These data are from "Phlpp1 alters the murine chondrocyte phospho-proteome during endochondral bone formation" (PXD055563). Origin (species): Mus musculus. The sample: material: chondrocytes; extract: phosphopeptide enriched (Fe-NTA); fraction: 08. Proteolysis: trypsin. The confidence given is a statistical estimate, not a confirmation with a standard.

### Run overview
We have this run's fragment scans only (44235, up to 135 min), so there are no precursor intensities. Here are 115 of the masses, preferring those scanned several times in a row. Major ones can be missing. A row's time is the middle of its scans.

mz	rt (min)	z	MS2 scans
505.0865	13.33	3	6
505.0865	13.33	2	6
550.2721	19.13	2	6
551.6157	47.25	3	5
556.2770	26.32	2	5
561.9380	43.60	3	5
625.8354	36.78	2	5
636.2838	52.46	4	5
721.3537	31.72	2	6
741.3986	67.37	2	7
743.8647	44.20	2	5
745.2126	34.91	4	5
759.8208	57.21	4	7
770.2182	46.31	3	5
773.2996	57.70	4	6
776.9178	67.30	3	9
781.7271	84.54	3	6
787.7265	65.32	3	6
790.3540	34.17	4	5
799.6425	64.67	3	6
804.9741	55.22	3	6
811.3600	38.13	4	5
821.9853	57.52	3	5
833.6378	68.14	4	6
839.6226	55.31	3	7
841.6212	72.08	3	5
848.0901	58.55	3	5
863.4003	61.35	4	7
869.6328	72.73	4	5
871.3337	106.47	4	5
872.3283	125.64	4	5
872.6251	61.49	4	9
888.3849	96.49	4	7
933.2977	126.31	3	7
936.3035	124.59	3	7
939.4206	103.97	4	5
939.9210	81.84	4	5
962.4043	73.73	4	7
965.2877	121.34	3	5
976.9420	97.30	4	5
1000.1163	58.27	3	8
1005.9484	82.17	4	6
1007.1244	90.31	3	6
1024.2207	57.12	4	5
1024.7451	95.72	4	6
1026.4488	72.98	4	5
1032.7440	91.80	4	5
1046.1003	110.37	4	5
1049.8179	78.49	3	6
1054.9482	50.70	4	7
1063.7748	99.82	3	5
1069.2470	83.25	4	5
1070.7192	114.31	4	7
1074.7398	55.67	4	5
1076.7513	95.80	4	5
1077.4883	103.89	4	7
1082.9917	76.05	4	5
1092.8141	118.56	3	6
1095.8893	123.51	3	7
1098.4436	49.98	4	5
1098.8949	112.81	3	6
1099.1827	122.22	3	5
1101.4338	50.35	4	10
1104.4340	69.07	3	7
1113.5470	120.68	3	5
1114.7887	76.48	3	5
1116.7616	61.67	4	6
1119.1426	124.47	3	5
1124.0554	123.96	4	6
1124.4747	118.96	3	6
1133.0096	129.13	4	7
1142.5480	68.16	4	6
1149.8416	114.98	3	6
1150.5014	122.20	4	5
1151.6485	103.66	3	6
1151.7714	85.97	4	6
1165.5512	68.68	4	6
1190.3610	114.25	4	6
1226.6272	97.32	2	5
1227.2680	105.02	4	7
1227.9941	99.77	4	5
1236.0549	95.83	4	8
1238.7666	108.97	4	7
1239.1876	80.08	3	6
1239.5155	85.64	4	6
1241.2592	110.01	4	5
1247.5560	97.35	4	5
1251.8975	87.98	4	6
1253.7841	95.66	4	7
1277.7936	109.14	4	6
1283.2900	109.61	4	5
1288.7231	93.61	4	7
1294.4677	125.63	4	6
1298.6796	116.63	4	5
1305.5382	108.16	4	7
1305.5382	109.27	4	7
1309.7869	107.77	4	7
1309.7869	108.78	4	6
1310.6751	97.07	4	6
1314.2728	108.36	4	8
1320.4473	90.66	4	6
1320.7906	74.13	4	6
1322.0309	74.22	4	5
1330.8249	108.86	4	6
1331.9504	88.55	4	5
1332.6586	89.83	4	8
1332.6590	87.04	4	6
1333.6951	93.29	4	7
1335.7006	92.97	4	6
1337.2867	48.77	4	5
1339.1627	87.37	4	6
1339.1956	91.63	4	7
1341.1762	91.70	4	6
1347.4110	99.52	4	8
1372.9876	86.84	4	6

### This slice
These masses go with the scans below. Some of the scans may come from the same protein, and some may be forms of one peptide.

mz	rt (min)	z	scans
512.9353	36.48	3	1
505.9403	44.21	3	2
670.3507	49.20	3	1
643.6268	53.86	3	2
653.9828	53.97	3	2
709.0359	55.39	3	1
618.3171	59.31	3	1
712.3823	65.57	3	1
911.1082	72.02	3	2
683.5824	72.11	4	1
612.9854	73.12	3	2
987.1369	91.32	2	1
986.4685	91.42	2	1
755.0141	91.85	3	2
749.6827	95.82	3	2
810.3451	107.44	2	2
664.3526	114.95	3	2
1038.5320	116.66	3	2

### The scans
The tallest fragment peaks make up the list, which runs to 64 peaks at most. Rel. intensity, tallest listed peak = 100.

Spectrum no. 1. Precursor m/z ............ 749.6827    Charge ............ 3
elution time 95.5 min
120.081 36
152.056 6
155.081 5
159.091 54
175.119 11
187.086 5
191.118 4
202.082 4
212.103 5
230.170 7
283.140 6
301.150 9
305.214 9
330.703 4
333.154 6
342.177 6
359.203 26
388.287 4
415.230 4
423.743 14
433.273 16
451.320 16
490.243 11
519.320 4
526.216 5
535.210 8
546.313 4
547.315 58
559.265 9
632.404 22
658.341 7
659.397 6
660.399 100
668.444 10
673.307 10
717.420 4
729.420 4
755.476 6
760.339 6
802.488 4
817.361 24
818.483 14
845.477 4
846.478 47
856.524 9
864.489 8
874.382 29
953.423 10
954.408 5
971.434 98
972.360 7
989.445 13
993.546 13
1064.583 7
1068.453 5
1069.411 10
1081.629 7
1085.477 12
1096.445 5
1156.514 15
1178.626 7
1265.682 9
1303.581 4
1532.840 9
Matches:
* [+304.2071]-QNLWFANPGGSNS[+79.9663]MPSR - 98%
Protein: Protein Smaug homolog 1 (Samd4a, Q8CBY1)
Fragment assignments:
m/z 175.119: y1
m/z 359.203: y3
m/z 490.243: y4
m/z 972.360: y9
m/z 1069.411: y10
m/z 535.210: y10 2+
m/z 433.273: b1
m/z 547.315: b2
m/z 660.399: b3
m/z 846.478: b4
m/z 993.546: b5
m/z 1064.583: b6
m/z 1178.626: b7
m/z 342.177: y3-NH3
m/z 559.265: y5-H3PO4
m/z 673.307: y6-H3PO4
m/z 760.339: y7-H3PO4
m/z 817.361: y8-H3PO4
m/z 874.382: y9-H3PO4
m/z 971.434: y10-H3PO4
m/z 1085.477: y11-H3PO4
m/z 1156.514: y12-H3PO4
m/z 1303.581: y13-H3PO4
m/z 519.320: a2
m/z 632.404: a3
m/z 818.483: a4
m/z 155.081: PG internal
m/z 202.082: SN internal
m/z 212.103: NP internal
m/z 283.140: ANP internal
m/z 333.154: FAN internal
m/z 120.081: imm. F
m/z 159.091: imm. W
m/z 305.214: cleaved tag

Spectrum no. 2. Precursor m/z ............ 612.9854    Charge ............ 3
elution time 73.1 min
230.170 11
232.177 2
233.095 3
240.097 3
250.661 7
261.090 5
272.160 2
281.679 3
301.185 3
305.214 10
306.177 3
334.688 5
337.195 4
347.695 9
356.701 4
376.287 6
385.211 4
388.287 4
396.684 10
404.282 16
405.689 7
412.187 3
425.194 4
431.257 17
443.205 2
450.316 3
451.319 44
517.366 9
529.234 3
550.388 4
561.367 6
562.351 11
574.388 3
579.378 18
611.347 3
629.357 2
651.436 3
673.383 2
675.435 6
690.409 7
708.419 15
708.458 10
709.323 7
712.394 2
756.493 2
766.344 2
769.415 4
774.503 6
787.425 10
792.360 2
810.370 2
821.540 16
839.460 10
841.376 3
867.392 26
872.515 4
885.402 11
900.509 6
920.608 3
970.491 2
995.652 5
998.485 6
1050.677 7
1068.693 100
Matches:
* [+304.2071]-GS[+79.9663]PTTGLMEQK[+304.2071] - 99%
Protein: Protein FAM83H (Fam83h, Q148V8)
Fragment assignments:
m/z 451.319: y1
m/z 579.378: y2
m/z 708.419: y3
m/z 839.460: y4
m/z 529.234: b2
m/z 885.402: b6
m/z 998.485: b7
m/z 561.367: y2-H2O
m/z 562.351: y2-NH3
m/z 281.679: y2-NH3 2+
m/z 690.409: y3-H2O
m/z 431.257: b2-H3PO4
m/z 629.357: b4-H3PO4
m/z 709.323: b4-H2O
m/z 810.370: b5-H2O
m/z 787.425: b6-H3PO4
m/z 867.392: b6-H2O
m/z 900.509: b7-H3PO4
m/z 970.491: a7
m/z 272.160: TGL internal
m/z 305.214: cleaved tag

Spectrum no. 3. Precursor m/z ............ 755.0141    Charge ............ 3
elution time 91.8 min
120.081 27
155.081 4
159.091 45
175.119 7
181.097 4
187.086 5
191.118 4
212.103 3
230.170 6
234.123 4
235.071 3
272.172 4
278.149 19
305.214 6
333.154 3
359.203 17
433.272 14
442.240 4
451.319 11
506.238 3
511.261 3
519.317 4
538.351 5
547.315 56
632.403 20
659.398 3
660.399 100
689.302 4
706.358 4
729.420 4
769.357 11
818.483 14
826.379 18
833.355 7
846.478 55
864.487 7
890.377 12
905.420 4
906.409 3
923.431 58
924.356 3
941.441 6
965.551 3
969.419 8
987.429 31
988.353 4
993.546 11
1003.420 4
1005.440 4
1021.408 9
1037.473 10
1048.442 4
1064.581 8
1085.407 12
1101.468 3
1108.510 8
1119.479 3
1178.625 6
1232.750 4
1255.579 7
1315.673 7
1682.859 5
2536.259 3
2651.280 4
Compared with scan 1, this peptide measures about 15.99 Da heavier. Shared peaks include scan 1's b2, b3, b4, b5, b6, b7, y1 and y3. Shifted by that mass: that scan's y4 to 506.238, y9 to 988.353, y10 to 1085.407.
Matches:
* [+304.2071]-QNLWFANPGGSNS[+79.9663]M[+15.9949]PSR - 85%
* [+304.2071]-QNLWFANPGGS[+79.9663]NSM[+15.9949]PSR - 15%
The doubt is over which residue is modified.
Protein: Protein Smaug homolog 1 (Samd4a, Q8CBY1)
Fragment assignments, taking the likeliest candidate:
m/z 175.119: y1
m/z 359.203: y3
m/z 506.238: y4
m/z 988.353: y9
m/z 1085.407: y10
m/z 433.272: b1
m/z 547.315: b2
m/z 660.399: b3
m/z 846.478: b4
m/z 993.546: b5
m/z 1064.581: b6
m/z 1178.625: b7
m/z 442.240: y4-CH4SO
m/z 689.302: y6-H3PO4
m/z 833.355: y8-H3PO4
m/z 890.377: y9-H3PO4
m/z 924.356: y9-CH4SO
m/z 987.429: y10-H3PO4
m/z 1021.408: y10-CH4SO
m/z 1101.468: y11-H3PO4
m/z 1315.673: b9-NH3
m/z 519.317: a2
m/z 632.403: a3
m/z 818.483: a4
m/z 965.551: a5
m/z 155.081: PG internal
m/z 212.103: NP internal
m/z 333.154: FAN internal
m/z 120.081: imm. F
m/z 159.091: imm. W
m/z 305.214: cleaved tag

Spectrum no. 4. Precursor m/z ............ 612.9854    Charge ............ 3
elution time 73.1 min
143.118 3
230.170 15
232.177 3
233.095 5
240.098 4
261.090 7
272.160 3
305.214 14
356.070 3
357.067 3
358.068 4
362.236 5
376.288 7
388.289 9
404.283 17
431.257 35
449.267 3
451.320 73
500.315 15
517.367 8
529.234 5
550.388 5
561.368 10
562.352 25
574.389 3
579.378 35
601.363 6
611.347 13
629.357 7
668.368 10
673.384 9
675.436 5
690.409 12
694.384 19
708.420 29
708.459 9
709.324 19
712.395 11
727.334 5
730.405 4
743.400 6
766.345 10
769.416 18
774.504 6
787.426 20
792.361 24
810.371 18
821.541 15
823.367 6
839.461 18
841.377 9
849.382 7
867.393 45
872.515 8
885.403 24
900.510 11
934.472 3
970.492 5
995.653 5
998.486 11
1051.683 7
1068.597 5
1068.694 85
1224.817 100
The same precursor as scan 2 and at about the same time. The peaks in common include scan 2's b2, b6, b7, y1, y2, y3 and y4.
Matches:
* [+304.2071]-GS[+79.9663]PTTGLMEQK[+304.2071] - 99%
Protein: Protein FAM83H (Fam83h, Q148V8)
Fragment assignments:
m/z 451.320: y1
m/z 579.378: y2
m/z 708.420: y3
m/z 839.461: y4
m/z 362.236: b1
m/z 529.234: b2
m/z 727.334: b4
m/z 885.403: b6
m/z 998.486: b7
m/z 561.368: y2-H2O
m/z 562.352: y2-NH3
m/z 690.409: y3-H2O
m/z 431.257: b2-H3PO4
m/z 629.357: b4-H3PO4
m/z 709.324: b4-H2O
m/z 730.405: b5-H3PO4
m/z 810.371: b5-H2O
m/z 787.426: b6-H3PO4
m/z 867.393: b6-H2O
m/z 900.510: b7-H3PO4
m/z 970.492: a7
m/z 233.095: ME-CO internal
m/z 261.090: ME internal
m/z 272.160: TGL internal
m/z 305.214: cleaved tag

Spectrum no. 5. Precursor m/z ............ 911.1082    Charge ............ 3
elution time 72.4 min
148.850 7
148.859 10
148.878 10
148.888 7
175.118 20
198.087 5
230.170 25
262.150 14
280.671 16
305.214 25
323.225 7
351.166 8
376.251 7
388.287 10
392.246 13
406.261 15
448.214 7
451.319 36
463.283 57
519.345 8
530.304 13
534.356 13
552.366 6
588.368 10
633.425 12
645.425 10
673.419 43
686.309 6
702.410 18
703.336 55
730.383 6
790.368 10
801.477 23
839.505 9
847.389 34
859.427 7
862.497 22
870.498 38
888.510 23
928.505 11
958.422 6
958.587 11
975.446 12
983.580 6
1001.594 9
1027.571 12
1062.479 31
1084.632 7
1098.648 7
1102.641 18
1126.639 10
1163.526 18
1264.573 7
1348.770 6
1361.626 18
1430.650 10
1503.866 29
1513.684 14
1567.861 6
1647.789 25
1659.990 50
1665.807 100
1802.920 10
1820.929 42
Matches:
* [+304.2071]-SAPLQSLTTS[+79.9663]PTTSQGSPGTGESR - 95%
Protein: Ubiquitin carboxyl-terminal hydrolase 36 (Usp36, B1AQJ2)
Fragment assignments:
m/z 175.118: y1
m/z 262.150: y2
m/z 448.214: y4
m/z 703.336: y7
m/z 790.368: y8
m/z 847.389: y9
m/z 975.446: y10
m/z 1062.479: y11
m/z 1163.526: y12
m/z 1264.573: y13
m/z 1361.626: y14
m/z 392.246: b1
m/z 463.283: b2
m/z 673.419: b4
m/z 801.477: b5
m/z 888.510: b6
m/z 1001.594: b7
m/z 1102.641: b8
m/z 686.309: y7-NH3
m/z 958.422: y10-NH3
m/z 1430.650: y15-H3PO4
m/z 870.498: b6-H2O
m/z 983.580: b7-H2O
m/z 1084.632: b8-H2O
m/z 645.425: a4
m/z 305.214: cleaved tag

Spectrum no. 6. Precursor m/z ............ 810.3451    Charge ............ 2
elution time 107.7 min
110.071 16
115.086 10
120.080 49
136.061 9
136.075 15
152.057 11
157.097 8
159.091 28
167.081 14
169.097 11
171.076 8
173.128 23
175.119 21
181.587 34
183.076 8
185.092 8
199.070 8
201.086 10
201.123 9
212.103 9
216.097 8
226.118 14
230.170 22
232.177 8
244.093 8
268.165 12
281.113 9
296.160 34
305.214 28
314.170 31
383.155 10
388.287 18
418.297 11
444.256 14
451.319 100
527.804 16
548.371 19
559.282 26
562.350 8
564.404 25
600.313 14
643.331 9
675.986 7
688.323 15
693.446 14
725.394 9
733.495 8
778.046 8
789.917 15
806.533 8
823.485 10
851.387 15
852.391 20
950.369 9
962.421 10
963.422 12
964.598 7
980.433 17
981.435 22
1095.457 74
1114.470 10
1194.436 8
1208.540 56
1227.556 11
Matches:
* [+42.0106]-ASILDEYEDS[+79.9663]LSR - 55%
* [+42.0106]-ASILDEYEDSLS[+79.9663]R - 45%
The doubt is over which residue is modified.
Protein: Vacuolar protein sorting-associated protein 18 homolog (Vps18, Q8R307)
Fragment assignments, taking the likeliest candidate:
m/z 175.119: y1
m/z 201.086: b2
m/z 314.170: b3
m/z 963.422: b8
m/z 444.256: y4-H3PO4
m/z 559.282: y5-H3PO4
m/z 688.323: y6-H3PO4
m/z 851.387: y7-H3PO4
m/z 980.433: y8-H3PO4
m/z 1095.457: y9-H3PO4
m/z 1208.540: y10-H3PO4
m/z 183.076: b2-H2O
m/z 296.160: b3-H2O
m/z 136.075: imm. Y

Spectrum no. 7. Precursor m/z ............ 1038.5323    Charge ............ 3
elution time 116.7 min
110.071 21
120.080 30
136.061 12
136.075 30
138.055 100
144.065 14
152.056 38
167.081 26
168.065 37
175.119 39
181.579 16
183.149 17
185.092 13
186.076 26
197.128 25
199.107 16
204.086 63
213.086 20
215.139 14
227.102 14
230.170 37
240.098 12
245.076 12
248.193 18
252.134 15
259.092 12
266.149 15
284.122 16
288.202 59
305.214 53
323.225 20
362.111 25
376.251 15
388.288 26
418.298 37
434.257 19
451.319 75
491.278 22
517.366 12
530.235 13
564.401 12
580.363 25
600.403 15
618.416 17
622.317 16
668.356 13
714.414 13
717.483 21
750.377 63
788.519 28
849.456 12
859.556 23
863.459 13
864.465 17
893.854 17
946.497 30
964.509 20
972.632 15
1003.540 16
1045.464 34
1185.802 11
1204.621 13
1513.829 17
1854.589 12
Matches:
* [+304.2071]-EGMQLTY[+79.9663]LPPSPVLAESTTPITDIR - 80%
* [+304.2071]-EGMQLTYLPPS[+79.9663]PVLAESTTPITDIR - 5%
The doubt is over which residue is modified.
Protein: Nardilysin (Nrdc, Q8BHG1)
Fragment assignments, taking the likeliest candidate:
m/z 175.119: y1
m/z 288.202: y2
m/z 714.414: y6
m/z 1003.540: y9
m/z 434.257: b1
m/z 491.278: b2
m/z 622.317: b3
m/z 750.377: b4
m/z 863.459: b5
m/z 964.509: b6
m/z 946.497: b6-H2O
m/z 136.075: imm. Y
m/z 305.214: cleaved tag

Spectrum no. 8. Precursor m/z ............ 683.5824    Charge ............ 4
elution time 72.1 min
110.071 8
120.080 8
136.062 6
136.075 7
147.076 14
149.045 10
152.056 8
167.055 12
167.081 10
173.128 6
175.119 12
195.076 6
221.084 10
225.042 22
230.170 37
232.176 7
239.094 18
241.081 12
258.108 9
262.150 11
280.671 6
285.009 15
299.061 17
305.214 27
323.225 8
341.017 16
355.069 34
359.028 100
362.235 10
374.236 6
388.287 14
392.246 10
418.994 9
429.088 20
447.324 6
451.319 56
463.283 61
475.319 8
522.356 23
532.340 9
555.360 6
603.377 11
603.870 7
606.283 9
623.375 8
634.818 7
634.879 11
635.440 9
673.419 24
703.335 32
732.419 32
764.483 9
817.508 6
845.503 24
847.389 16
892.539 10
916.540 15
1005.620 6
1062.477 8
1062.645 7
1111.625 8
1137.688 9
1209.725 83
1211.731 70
Matches:
* [+304.2071]-SAPLQS[+79.9663]LTTSPTTSQGSPGTGESR - 50%
* [+304.2071]-SAPLQSLTTS[+79.9663]PTTSQGSPGTGESR - 25%
* [+304.2071]-SAPLQSLT[+79.9663]TSPTTSQGSPGTGESR - 5%
The doubt is over which residue is modified.
Protein: Ubiquitin carboxyl-terminal hydrolase 36 (Usp36, B1AQJ2), if the peptide is right
Fragment assignments, taking the likeliest candidate:
m/z 175.119: y1
m/z 262.150: y2
m/z 606.283: y6
m/z 703.335: y7
m/z 847.389: y9
m/z 1062.477: y11
m/z 392.246: b1
m/z 463.283: b2
m/z 673.419: b4
m/z 532.340: a3
m/z 305.214: cleaved tag
Likely interfering peptide: [+304.2071]-GLGAEIAK[+304.2071]/2 at m/z 683.93, with y1 451.319, b2 475.319, y2 522.356, b4 603.377, y3 635.440, b5 732.419, y4 764.483, b6 845.503, y6 892.539, b7 916.540, y7 1005.620

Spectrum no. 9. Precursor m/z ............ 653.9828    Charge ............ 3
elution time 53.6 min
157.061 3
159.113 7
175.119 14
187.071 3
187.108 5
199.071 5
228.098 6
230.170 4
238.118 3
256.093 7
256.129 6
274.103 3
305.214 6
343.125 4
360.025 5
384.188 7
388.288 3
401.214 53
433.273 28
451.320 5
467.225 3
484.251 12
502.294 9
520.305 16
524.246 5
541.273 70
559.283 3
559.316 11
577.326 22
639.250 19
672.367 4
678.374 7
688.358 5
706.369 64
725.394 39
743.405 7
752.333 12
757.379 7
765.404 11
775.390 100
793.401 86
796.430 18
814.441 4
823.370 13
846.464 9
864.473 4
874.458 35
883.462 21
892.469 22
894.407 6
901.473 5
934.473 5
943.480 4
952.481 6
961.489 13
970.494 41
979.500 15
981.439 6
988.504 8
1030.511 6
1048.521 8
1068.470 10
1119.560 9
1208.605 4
Matches:
* [+304.2071]-QSGESVSSAALGT[+79.9663]PER - 99%
Protein: Transcription factor SOX-5 (Sox5, P35710)
Fragment assignments:
m/z 175.119: y1
m/z 401.214: y3
m/z 639.250: y5
m/z 752.333: y6
m/z 823.370: y7
m/z 894.407: y8
m/z 981.439: y9
m/z 1068.470: y10
m/z 433.273: b1
m/z 520.305: b2
m/z 577.326: b3
m/z 706.369: b4
m/z 793.401: b5
m/z 892.469: b6
m/z 979.500: b7
m/z 1208.605: b10
m/z 384.188: y3-NH3
m/z 484.251: y4-H3PO4
m/z 541.273: y5-H3PO4
m/z 725.394: y7-H3PO4
m/z 796.430: y8-H3PO4
m/z 883.462: y9-H3PO4
m/z 970.494: y10-H3PO4
m/z 502.294: b2-H2O
m/z 559.316: b3-H2O
m/z 688.358: b4-H2O
m/z 775.390: b5-H2O
m/z 874.458: b6-H2O
m/z 961.489: b7-H2O
m/z 1048.521: b8-H2O
m/z 1119.560: b9-H2O
m/z 678.374: a4
m/z 765.404: a5
m/z 864.473: a6
m/z 159.113: SV-CO internal
m/z 187.071: GE internal
m/z 187.108: SV internal
m/z 256.093: SGE-H2O internal
m/z 274.103: SGE internal
m/z 305.214: cleaved tag

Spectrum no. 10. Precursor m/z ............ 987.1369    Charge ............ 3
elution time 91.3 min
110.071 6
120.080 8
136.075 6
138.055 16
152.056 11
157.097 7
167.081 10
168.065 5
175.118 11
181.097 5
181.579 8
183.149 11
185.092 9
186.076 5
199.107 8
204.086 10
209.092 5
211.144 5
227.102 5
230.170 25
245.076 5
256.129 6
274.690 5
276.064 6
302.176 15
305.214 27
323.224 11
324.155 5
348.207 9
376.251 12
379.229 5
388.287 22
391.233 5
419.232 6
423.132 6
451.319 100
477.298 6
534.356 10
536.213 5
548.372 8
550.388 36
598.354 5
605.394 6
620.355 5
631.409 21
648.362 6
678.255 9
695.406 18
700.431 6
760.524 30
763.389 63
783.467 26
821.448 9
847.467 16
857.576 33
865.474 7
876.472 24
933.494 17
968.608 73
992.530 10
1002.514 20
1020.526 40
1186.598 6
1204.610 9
Matches:
* [+304.2071]-ATGNDIGSPSPSAFC[+57.0215]DLTS[+79.9663]PM[+15.9949]K[+304.2071] via the M+2 peak - 80%
* [+304.2071]-ATGNDIGSPSPSAFC[+57.0215]DLT[+79.9663]SPM[+15.9949]K[+304.2071] via the M+2 peak - 15%
The doubt is over which residue is modified.
Protein: Ubiquitin carboxyl-terminal hydrolase 36 (Usp36, B1AQJ2)
Fragment assignments, taking the likeliest candidate:
m/z 451.319: y1
m/z 598.354: y2
m/z 695.406: y3
m/z 348.207: y3 2+
m/z 376.251: b1
m/z 477.298: b2
m/z 648.362: b4
m/z 763.389: b5
m/z 876.472: b6
m/z 933.494: b7
m/z 1020.526: b8
m/z 1204.610: b10
m/z 534.356: y2-CH4SO
m/z 631.409: y3-CH4SO
m/z 865.474: y5-H3PO4
m/z 1002.514: b8-H2O
m/z 1186.598: b10-H2O
m/z 992.530: a8
m/z 256.129: PSA internal
m/z 423.132: FC[+57.0215]D internal
m/z 536.213: FC[+57.0215]DL internal
m/z 678.255: PSAFC[+57.0215]D internal
m/z 120.080: imm. F
m/z 305.214: cleaved tag

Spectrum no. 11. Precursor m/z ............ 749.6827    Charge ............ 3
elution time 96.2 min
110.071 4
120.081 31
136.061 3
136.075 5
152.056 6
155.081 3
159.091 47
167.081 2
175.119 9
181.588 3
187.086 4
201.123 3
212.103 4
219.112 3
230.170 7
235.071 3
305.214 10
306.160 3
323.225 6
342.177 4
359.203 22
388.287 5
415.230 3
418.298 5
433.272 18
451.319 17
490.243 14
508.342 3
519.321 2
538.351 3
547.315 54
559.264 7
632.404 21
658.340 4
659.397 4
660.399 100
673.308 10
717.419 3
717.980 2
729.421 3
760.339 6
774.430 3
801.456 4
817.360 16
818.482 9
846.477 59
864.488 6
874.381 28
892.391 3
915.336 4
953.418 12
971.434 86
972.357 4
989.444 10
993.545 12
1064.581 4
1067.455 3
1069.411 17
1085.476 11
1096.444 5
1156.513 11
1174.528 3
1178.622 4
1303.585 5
The same precursor as scan 1. Recurring here: scan 1's b5, b6, b7, y1, y3, y4, y9 and y10.
Matches:
* [+304.2071]-QNLWFANPGGSNS[+79.9663]MPSR - 98%
Protein: Protein Smaug homolog 1 (Samd4a, Q8CBY1)
Fragment assignments:
m/z 175.119: y1
m/z 359.203: y3
m/z 490.243: y4
m/z 915.336: y8
m/z 972.357: y9
m/z 1069.411: y10
m/z 433.272: b1
m/z 547.315: b2
m/z 660.399: b3
m/z 846.477: b4
m/z 993.545: b5
m/z 1064.581: b6
m/z 1178.622: b7
m/z 342.177: y3-NH3
m/z 559.264: y5-H3PO4
m/z 673.308: y6-H3PO4
m/z 760.339: y7-H3PO4
m/z 817.360: y8-H3PO4
m/z 874.381: y9-H3PO4
m/z 971.434: y10-H3PO4
m/z 1085.476: y11-H3PO4
m/z 1156.513: y12-H3PO4
m/z 1303.585: y13-H3PO4
m/z 519.321: a2
m/z 632.404: a3
m/z 818.482: a4
m/z 155.081: PG internal
m/z 212.103: NP internal
m/z 219.112: FA internal
m/z 120.081: imm. F
m/z 159.091: imm. W
m/z 305.214: cleaved tag

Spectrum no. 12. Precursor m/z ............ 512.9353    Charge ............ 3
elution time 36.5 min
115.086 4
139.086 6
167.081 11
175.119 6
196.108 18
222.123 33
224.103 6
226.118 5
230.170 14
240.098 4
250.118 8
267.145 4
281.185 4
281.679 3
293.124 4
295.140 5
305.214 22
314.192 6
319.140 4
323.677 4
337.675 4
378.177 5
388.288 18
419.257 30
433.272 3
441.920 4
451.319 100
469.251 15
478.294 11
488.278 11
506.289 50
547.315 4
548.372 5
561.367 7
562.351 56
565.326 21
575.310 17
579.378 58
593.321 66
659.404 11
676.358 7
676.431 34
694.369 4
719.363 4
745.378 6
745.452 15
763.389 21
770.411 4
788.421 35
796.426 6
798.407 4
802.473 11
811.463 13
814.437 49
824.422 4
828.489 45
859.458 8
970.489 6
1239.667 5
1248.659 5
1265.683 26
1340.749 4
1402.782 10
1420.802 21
Matches:
* [+304.2071]-NSSTS[+79.9663]PQK[+304.2071] - 99%
Protein: Transcription factor SOX-5 (Sox5, P35710)
Fragment assignments:
m/z 451.319: y1
m/z 579.378: y2
m/z 676.431: y3
m/z 419.257: b1
m/z 506.289: b2
m/z 593.321: b3
m/z 694.369: b4
m/z 561.367: y2-H2O
m/z 562.351: y2-NH3
m/z 281.679: y2-NH3 2+
m/z 659.404: y3-NH3
m/z 745.452: y4-H3PO4
m/z 488.278: b2-H2O
m/z 575.310: b3-H2O
m/z 676.358: b4-H2O
m/z 763.389: b5-H3PO4
m/z 478.294: a2
m/z 565.326: a3
m/z 226.118: PQ internal
m/z 305.214: cleaved tag

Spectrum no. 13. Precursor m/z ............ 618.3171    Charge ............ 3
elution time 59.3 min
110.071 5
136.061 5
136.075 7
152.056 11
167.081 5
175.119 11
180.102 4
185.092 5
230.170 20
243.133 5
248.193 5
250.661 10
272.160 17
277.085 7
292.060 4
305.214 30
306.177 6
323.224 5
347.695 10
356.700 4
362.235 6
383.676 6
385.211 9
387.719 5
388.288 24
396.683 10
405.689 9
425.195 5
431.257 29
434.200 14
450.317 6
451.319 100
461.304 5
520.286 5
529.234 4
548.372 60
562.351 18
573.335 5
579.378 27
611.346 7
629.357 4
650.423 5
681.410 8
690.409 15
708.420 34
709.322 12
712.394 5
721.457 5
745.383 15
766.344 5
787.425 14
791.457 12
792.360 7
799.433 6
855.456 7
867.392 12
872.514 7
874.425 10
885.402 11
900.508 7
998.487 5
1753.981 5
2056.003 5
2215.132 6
Compared with scan 2, the neutral mass is about 16.00 Da heavier. Recurring here: that scan's b2, b6, b7, y1, y2 and y3. Shifted by that mass: scan 2's y4 to 855.456.
Matches:
* [+304.2071]-GS[+79.9663]PTTGLM[+15.9949]EQK[+304.2071] - 99%
Protein: Protein FAM83H (Fam83h, Q148V8)
Fragment assignments:
m/z 451.319: y1
m/z 579.378: y2
m/z 708.420: y3
m/z 855.456: y4
m/z 362.235: b1
m/z 529.234: b2
m/z 885.402: b6
m/z 998.487: b7
m/z 562.351: y2-NH3
m/z 690.409: y3-H2O
m/z 791.457: y4-CH4SO
m/z 431.257: b2-H3PO4
m/z 629.357: b4-H3PO4
m/z 709.322: b4-H2O
m/z 787.425: b6-H3PO4
m/z 867.392: b6-H2O
m/z 900.508: b7-H3PO4
m/z 272.160: TGL internal
m/z 277.085: M[+15.9949]E internal
m/z 305.214: cleaved tag

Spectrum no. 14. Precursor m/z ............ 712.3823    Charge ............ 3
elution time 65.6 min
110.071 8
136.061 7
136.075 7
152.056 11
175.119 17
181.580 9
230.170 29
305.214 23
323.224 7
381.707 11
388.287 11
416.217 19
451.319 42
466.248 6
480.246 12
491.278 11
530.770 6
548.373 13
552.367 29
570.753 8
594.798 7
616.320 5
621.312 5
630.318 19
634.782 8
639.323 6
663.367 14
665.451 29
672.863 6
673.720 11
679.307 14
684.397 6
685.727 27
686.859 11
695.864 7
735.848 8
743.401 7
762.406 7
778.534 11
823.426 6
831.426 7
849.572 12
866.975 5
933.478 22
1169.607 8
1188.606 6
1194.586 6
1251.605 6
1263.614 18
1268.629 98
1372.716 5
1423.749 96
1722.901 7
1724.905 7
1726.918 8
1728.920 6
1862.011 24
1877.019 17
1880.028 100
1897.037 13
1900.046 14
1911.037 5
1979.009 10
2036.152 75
Matches:
* [+304.2071]-GERDS[+79.9663]QTQAILTK[+304.2071] - 99%
Protein: COP9 signalosome complex subunit 1 (Gps1, Q99LD4)
Fragment assignments:
m/z 451.319: y1
m/z 552.367: y2
m/z 665.451: y3
m/z 778.534: y4
m/z 849.572: y5
m/z 491.278: b2
m/z 762.406: b4
m/z 381.707: b4 2+
m/z 679.307: b9 2+
m/z 735.848: b10 2+
m/z 831.426: b5-H3PO4
m/z 416.217: b5-H3PO4 2+
m/z 480.246: b6-H3PO4 2+
m/z 530.770: b7-H3PO4 2+
m/z 570.753: b7-H2O 2+
m/z 594.798: b8-H3PO4 2+
m/z 634.782: b8-H2O 2+
m/z 630.318: b9-H3PO4 2+
m/z 1372.716: b10-H3PO4
m/z 686.859: b10-H3PO4 2+
m/z 743.401: b11-H3PO4 2+
m/z 305.214: cleaved tag

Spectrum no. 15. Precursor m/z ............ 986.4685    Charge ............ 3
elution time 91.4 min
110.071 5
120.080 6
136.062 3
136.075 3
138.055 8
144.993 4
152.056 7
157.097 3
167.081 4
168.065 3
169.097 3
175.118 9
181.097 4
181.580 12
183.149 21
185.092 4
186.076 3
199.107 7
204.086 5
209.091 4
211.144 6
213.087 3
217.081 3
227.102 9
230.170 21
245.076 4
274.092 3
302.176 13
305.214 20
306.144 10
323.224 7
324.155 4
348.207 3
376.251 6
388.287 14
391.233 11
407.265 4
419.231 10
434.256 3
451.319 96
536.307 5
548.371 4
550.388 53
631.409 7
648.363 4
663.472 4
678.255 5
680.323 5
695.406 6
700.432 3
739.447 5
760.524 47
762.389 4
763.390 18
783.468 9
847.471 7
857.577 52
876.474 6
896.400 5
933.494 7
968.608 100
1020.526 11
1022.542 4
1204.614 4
Matches:
* [+304.2071]-ATGNDIGSPSPSAFC[+57.0215]DLTS[+79.9663]PM[+15.9949]K[+304.2071] - 70%
* [+304.2071]-ATGNDIGSPSPSAFC[+57.0215]DLT[+79.9663]SPM[+15.9949]K[+304.2071] - 10%
The doubt is over which residue is modified.
Protein: Ubiquitin carboxyl-terminal hydrolase 36 (Usp36, B1AQJ2)
Fragment assignments, taking the likeliest candidate:
m/z 451.319: y1
m/z 695.406: y3
m/z 348.207: y3 2+
m/z 376.251: b1
m/z 648.363: b4
m/z 763.390: b5
m/z 876.474: b6
m/z 933.494: b7
m/z 1020.526: b8
m/z 1204.614: b10
m/z 631.409: y3-CH4SO
m/z 306.144: SAF internal
m/z 678.255: PSAFC[+57.0215]D internal
m/z 120.080: imm. F
m/z 305.214: cleaved tag

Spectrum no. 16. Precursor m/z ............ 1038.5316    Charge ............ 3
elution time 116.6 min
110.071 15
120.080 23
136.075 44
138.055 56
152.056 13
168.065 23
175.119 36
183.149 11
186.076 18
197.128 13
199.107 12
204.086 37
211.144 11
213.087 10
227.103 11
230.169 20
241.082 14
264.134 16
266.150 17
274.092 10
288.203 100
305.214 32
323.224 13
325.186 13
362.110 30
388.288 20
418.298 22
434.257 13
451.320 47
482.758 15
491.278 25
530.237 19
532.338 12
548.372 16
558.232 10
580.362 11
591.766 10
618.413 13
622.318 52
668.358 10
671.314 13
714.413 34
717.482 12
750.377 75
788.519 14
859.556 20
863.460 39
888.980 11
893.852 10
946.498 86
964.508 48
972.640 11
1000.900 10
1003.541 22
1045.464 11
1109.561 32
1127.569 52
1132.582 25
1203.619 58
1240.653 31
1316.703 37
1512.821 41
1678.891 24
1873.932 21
Matches:
* [+304.2071]-EGMQLTYLPPS[+79.9663]PVLAESTTPITDIR - 99%
Protein: Nardilysin (Nrdc, Q8BHG1)
Fragment assignments:
m/z 175.119: y1
m/z 288.203: y2
m/z 714.413: y6
m/z 1003.541: y9
m/z 1132.582: y10
m/z 1203.619: y11
m/z 1316.703: y12
m/z 1512.821: y14
m/z 1873.932: y17
m/z 434.257: b1
m/z 491.278: b2
m/z 622.318: b3
m/z 750.377: b4
m/z 863.460: b5
m/z 964.508: b6
m/z 1127.569: b7
m/z 1240.653: b8
m/z 1678.891: y16-H3PO4
m/z 946.498: b6-H2O
m/z 1109.561: b7-H2O
m/z 183.149: LP-CO internal
m/z 197.128: PV internal
m/z 199.107: TP internal
m/z 211.144: LP internal
m/z 362.110: PPS[+79.9663] internal
m/z 558.232: PPS[+79.9663]PV internal
m/z 671.314: PPS[+79.9663]PVL internal
m/z 136.075: imm. Y
m/z 305.214: cleaved tag

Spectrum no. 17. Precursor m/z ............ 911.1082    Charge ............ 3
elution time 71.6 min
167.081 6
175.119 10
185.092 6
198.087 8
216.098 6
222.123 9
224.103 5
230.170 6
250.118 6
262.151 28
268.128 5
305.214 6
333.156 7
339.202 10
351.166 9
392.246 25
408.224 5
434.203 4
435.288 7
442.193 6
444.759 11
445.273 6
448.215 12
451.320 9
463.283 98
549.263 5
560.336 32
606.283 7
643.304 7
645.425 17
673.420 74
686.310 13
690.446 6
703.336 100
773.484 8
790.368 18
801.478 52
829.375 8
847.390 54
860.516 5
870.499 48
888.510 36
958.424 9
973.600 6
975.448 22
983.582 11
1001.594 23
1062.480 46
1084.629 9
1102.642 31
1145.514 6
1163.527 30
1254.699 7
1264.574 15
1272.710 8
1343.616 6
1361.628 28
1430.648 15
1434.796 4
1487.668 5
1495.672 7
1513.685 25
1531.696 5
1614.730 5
Same precursor as scan 5. Recurring here: scan 5's y7, y8, y9, y10, y11, y12, y13 and y14.
Matches:
* [+304.2071]-SAPLQSLTTS[+79.9663]PTTSQGSPGTGESR - 98%
Protein: Ubiquitin carboxyl-terminal hydrolase 36 (Usp36, B1AQJ2)
Fragment assignments:
m/z 175.119: y1
m/z 262.151: y2
m/z 448.215: y4
m/z 549.263: y5
m/z 606.283: y6
m/z 703.336: y7
m/z 790.368: y8
m/z 847.390: y9
m/z 975.448: y10
m/z 1062.480: y11
m/z 1163.527: y12
m/z 1264.574: y13
m/z 1361.628: y14
m/z 392.246: b1
m/z 463.283: b2
m/z 560.336: b3
m/z 673.420: b4
m/z 801.478: b5
m/z 888.510: b6
m/z 1001.594: b7
m/z 1102.642: b8
m/z 216.098: y4-NH3 2+
m/z 686.310: y7-NH3
m/z 829.375: y9-H2O
m/z 958.424: y10-NH3
m/z 1145.514: y12-H2O
m/z 1343.616: y14-H2O
m/z 1430.648: y15-H3PO4
m/z 1531.696: y16-H3PO4
m/z 445.273: b2-H2O
m/z 870.499: b6-H2O
m/z 983.582: b7-H2O
m/z 1084.629: b8-H2O
m/z 1272.710: b10-H3PO4
m/z 435.288: a2
m/z 645.425: a4
m/z 773.484: a5
m/z 860.516: a6
m/z 973.600: a7
m/z 167.081: SP-H2O internal
m/z 185.092: SP internal
m/z 339.202: PLQ internal
m/z 442.193: PGTGE internal
m/z 305.214: cleaved tag

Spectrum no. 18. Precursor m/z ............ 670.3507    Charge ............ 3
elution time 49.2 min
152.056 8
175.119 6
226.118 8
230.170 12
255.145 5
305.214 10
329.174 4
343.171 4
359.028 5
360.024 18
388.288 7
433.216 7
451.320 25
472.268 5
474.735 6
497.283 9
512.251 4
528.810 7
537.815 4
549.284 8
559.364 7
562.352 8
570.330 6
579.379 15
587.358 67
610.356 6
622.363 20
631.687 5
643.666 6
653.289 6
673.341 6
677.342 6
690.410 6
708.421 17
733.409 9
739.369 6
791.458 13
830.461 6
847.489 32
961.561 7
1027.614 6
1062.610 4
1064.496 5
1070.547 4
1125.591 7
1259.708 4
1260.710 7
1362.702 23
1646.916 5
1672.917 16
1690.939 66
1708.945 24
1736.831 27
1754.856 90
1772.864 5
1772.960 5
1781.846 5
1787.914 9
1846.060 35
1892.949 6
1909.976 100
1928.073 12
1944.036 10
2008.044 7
Relative to scan 13, this peptide measures about 156.10 Da heavier. Recurring here: scan 13's y1, y2 and y3.
Matches:
* [+304.2071]-RGS[+79.9663]PTTGLM[+15.9949]EQK[+304.2071] - 95%
Protein: Protein FAM83H (Fam83h, Q148V8)
Fragment assignments:
m/z 451.320: y1
m/z 579.379: y2
m/z 708.421: y3
m/z 343.171: b3 2+
m/z 562.352: y2-NH3
m/z 690.410: y3-H2O
m/z 791.458: y4-CH4SO
m/z 961.561: y6-CH4SO
m/z 1062.610: y7-CH4SO
m/z 1260.710: y9-CH4SO
m/z 587.358: b3-H3PO4
m/z 433.216: b5-H2O 2+
m/z 472.268: b7-H3PO4 2+
m/z 512.251: b7-H2O 2+
m/z 528.810: b8-H3PO4 2+
m/z 305.214: cleaved tag

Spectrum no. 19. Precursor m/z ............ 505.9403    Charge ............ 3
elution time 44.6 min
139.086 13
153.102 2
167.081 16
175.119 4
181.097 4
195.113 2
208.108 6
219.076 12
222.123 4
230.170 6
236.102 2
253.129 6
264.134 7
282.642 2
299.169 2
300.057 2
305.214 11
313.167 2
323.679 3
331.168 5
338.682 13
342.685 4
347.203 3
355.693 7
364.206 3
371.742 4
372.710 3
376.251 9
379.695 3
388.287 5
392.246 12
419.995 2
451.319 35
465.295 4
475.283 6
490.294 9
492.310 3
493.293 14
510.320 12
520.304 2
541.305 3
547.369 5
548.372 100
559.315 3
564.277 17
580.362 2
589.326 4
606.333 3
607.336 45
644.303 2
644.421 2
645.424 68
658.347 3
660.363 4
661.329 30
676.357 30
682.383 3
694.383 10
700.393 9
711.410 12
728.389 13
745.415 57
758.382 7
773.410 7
Matches:
* [+304.2071]-STNS[+79.9663]PPPK[+304.2071] - 99%
Protein: Transcription factor SOX-5 (Sox5, P35710)
Fragment assignments:
m/z 451.319: y1
m/z 548.372: y2
m/z 645.424: y3
m/z 371.742: y4 2+
m/z 392.246: b1
m/z 493.293: b2
m/z 607.336: b3
m/z 475.283: b2-H2O
m/z 589.326: b3-H2O
m/z 676.357: b4-H3PO4
m/z 773.410: b5-H3PO4
m/z 465.295: a2
m/z 195.113: PP internal
m/z 305.214: cleaved tag

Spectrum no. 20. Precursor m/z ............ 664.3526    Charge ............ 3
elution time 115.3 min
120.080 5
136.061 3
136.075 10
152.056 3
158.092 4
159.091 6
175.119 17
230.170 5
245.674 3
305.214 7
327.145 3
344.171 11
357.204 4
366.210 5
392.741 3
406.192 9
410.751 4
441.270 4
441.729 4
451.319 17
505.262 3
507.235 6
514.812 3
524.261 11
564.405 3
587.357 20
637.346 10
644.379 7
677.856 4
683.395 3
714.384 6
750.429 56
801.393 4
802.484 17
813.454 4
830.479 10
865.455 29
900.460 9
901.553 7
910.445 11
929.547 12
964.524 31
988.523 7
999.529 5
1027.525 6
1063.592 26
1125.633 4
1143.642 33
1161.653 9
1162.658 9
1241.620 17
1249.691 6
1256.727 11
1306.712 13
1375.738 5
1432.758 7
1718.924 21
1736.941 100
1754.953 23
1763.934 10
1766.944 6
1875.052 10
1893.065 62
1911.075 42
Matches:
* [+304.2071]-RGS[+79.9663]GSVVVDLLYWR - 98%
Protein: Isoform B of Reticulon-4 (Rtn4, Q99P72-5)
Fragment assignments:
m/z 175.119: y1
m/z 524.261: y3
m/z 637.346: y4
m/z 750.429: y5
m/z 865.455: y6
m/z 964.524: y7
m/z 1063.592: y8
m/z 1162.658: y9
m/z 1249.691: y10
m/z 1306.712: y11
m/z 1027.525: b7
m/z 1241.620: b9
m/z 677.856: b10 2+
m/z 158.092: y1-NH3
m/z 344.171: y2-NH3
m/z 507.235: y3-NH3
m/z 1375.738: y12-H3PO4
m/z 1432.758: y13-H3PO4
m/z 587.357: b3-H3PO4
m/z 644.379: b4-H3PO4
m/z 366.210: b5-H3PO4 2+
m/z 406.192: b5-H2O 2+
m/z 830.479: b6-H3PO4
m/z 910.445: b6-H2O
m/z 929.547: b7-H3PO4
m/z 505.262: b7-H2O 2+
m/z 514.812: b8-H3PO4 2+
m/z 1143.642: b9-H3PO4
m/z 1256.727: b10-H3PO4
m/z 900.460: b13-NH3 2+
m/z 999.529: a7
m/z 441.270: VDLL internal
m/z 136.075: imm. Y
m/z 159.091: imm. W
m/z 305.214: cleaved tag

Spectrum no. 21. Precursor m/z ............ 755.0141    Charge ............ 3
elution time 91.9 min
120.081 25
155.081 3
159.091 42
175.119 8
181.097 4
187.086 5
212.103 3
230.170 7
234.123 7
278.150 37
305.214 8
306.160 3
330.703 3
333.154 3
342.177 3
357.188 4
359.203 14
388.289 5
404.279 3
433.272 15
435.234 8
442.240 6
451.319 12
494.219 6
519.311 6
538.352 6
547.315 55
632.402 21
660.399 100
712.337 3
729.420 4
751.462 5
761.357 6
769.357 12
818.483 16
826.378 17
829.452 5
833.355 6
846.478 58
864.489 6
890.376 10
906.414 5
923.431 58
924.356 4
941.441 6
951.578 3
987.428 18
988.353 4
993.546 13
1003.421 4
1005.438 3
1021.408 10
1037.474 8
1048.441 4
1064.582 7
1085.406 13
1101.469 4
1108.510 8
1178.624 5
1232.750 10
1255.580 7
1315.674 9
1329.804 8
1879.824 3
The same precursor as scan 3 and at about the same time. The peaks in common include that scan's b4, b5, b6, b7, y1, y3, y9 and y10.
Matches:
* [+304.2071]-QNLWFANPGGSNS[+79.9663]M[+15.9949]PSR - 50%
* [+304.2071]-QNLWFANPGGS[+79.9663]NSM[+15.9949]PSR - 45%
The doubt is over which residue is modified.
Protein: Protein Smaug homolog 1 (Samd4a, Q8CBY1)
Fragment assignments, taking the likeliest candidate:
m/z 175.119: y1
m/z 359.203: y3
m/z 988.353: y9
m/z 1085.406: y10
m/z 433.272: b1
m/z 547.315: b2
m/z 660.399: b3
m/z 846.478: b4
m/z 993.546: b5
m/z 1064.582: b6
m/z 1178.624: b7
m/z 342.177: y3-NH3
m/z 442.240: y4-CH4SO
m/z 833.355: y8-H3PO4
m/z 890.376: y9-H3PO4
m/z 924.356: y9-CH4SO
m/z 987.428: y10-H3PO4
m/z 1021.408: y10-CH4SO
m/z 494.219: y10-H3PO4 2+
m/z 1101.469: y11-H3PO4
m/z 829.452: b4-NH3
m/z 1315.674: b9-NH3
m/z 632.402: a3
m/z 818.483: a4
m/z 155.081: PG internal
m/z 212.103: NP internal
m/z 333.154: FAN internal
m/z 120.081: imm. F
m/z 159.091: imm. W
m/z 305.214: cleaved tag

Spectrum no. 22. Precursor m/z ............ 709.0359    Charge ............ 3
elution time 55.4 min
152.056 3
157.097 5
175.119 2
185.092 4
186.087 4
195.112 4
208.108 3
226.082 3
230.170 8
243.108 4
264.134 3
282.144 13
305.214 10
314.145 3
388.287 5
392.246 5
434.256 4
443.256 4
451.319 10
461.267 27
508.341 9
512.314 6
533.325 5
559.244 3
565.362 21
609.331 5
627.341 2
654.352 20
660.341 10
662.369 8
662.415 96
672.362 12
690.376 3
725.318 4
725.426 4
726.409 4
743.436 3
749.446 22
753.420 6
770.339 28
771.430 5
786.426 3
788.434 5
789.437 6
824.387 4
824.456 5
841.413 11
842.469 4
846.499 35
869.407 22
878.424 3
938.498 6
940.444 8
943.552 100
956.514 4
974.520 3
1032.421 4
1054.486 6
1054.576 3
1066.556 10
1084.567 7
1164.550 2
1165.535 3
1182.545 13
Matches:
* [+304.2071]-SS[+79.9663]PNVANQPPSPGGK[+304.2071] - 99%
Protein: Afadin (Afdn, Q9QZQ1)
Fragment assignments:
m/z 451.319: y1
m/z 508.341: y2
m/z 565.362: y3
m/z 662.415: y4
m/z 749.446: y5
m/z 846.499: y6
m/z 943.552: y7
m/z 392.246: b1
m/z 559.244: b2
m/z 770.339: b4
m/z 869.407: b5
m/z 940.444: b6
m/z 1054.486: b7
m/z 1182.545: b8
m/z 1054.576: y8-NH3
m/z 461.267: b2-H3PO4
m/z 672.362: b4-H3PO4
m/z 771.430: b5-H3PO4
m/z 842.469: b6-H3PO4
m/z 956.514: b7-H3PO4
m/z 1084.567: b8-H3PO4
m/z 841.413: a5
m/z 157.097: PS-CO internal
m/z 185.092: PS internal
m/z 186.087: AN internal
m/z 195.112: PP internal
m/z 243.108: NQ internal
m/z 264.134: PPS-H2O internal
m/z 282.144: PPS internal
m/z 314.145: ANQ internal
m/z 305.214: cleaved tag

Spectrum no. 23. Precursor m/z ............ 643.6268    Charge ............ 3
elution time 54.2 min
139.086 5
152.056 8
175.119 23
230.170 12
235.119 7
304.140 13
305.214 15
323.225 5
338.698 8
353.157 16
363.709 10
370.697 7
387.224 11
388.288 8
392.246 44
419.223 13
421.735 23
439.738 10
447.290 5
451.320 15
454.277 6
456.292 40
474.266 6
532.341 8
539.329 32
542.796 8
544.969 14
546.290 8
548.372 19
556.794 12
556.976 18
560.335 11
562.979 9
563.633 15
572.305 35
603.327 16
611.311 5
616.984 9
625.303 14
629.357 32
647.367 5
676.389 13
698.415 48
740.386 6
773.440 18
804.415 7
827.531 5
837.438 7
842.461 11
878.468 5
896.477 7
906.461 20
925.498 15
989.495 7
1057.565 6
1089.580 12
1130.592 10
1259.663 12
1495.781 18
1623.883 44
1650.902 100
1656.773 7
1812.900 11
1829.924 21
Matches:
* [+304.2071]-SPAS[+79.9663]PTS[+79.9663]PHM[+15.9949]PALR - 70%
* [+304.2071]-SPASPT[+79.9663]S[+79.9663]PHM[+15.9949]PALR - 30%
The doubt is over which residue is modified.
Protein: Transcription factor SOX-5 (Sox5, P35710)
Fragment assignments, taking the likeliest candidate:
m/z 175.119: y1
m/z 456.292: y4
m/z 603.327: y5
m/z 740.386: y6
m/z 370.697: y6 2+
m/z 837.438: y7
m/z 419.223: y7 2+
m/z 392.246: b1
m/z 560.335: b3
m/z 539.329: y5-CH4SO
m/z 676.389: y6-CH4SO
m/z 338.698: y6-CH4SO 2+
m/z 773.440: y7-CH4SO
m/z 387.224: y7-CH4SO 2+
m/z 906.461: y8-H3PO4
m/z 629.357: b4-H3PO4
m/z 1656.773: b13-H3PO4
m/z 532.341: a3
m/z 305.214: cleaved tag

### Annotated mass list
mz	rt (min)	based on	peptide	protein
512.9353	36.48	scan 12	[+304.2071]-NSSTS[+79.9663]PQK[+304.2071]	Sox5
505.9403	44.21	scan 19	[+304.2071]-STNS[+79.9663]PPPK[+304.2071]	Sox5
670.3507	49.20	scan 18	[+304.2071]-RGS[+79.9663]PTTGLM[+15.9949]EQK[+304.2071]	Fam83h
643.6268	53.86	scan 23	[+304.2071]-SPAS[+79.9663]PTS[+79.9663]PHM[+15.9949]PALR (site uncertain)	Sox5
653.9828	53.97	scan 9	[+304.2071]-QSGESVSSAALGT[+79.9663]PER	Sox5
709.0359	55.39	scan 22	[+304.2071]-SS[+79.9663]PNVANQPPSPGGK[+304.2071]	Afdn
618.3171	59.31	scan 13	[+304.2071]-GS[+79.9663]PTTGLM[+15.9949]EQK[+304.2071]	Fam83h
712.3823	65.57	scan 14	[+304.2071]-GERDS[+79.9663]QTQAILTK[+304.2071]	Gps1
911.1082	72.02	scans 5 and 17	[+304.2071]-SAPLQSLTTS[+79.9663]PTTSQGSPGTGESR	Usp36
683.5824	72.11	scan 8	[+304.2071]-SAPLQS[+79.9663]LTTSPTTSQGSPGTGESR (only a guess)	Usp36, if the peptide is right
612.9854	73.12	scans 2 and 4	[+304.2071]-GS[+79.9663]PTTGLMEQK[+304.2071]	Fam83h
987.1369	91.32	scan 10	[+304.2071]-ATGNDIGSPSPSAFC[+57.0215]DLTS[+79.9663]PM[+15.9949]K[+304.2071] via the M+2 peak (site uncertain)	Usp36
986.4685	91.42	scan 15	[+304.2071]-ATGNDIGSPSPSAFC[+57.0215]DLTS[+79.9663]PM[+15.9949]K[+304.2071] (site uncertain)	Usp36
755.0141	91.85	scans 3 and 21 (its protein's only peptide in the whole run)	[+304.2071]-QNLWFANPGGSNS[+79.9663]M[+15.9949]PSR (site uncertain)	Samd4a (rests on one peptide)
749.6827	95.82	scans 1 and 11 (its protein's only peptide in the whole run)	[+304.2071]-QNLWFANPGGSNS[+79.9663]MPSR	Samd4a (rests on one peptide)
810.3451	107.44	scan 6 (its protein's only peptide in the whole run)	[+42.0106]-ASILDEYEDS[+79.9663]LSR (site uncertain)	Vps18 (rests on one peptide)
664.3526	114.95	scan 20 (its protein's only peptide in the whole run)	[+304.2071]-RGS[+79.9663]GSVVVDLLYWR	Rtn4 (rests on one peptide)
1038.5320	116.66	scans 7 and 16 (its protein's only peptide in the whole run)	[+304.2071]-EGMQLTYLPPS[+79.9663]PVLAESTTPITDIR	Nrdc (rests on one peptide)

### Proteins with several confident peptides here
- Scans 2, 4, 13 and 18: 2 peptides of Protein FAM83H (Fam83h, Q148V8). These scans cover residues 924-935 of its 1209 residues.
- Scans 5, 10, 15 and 17: 2 peptides of Ubiquitin carboxyl-terminal hydrolase 36 (Usp36, B1AQJ2). These scans cover residues 538-561 and 698-719 of its 1098 residues. Scan 8 may belong here too.
- Scans 9, 12, 19 and 23: 4 peptides of Transcription factor SOX-5 (Sox5, P35710). These scans cover residues 105-112, 119-134, 379-386 and 408-421 of its 763 residues.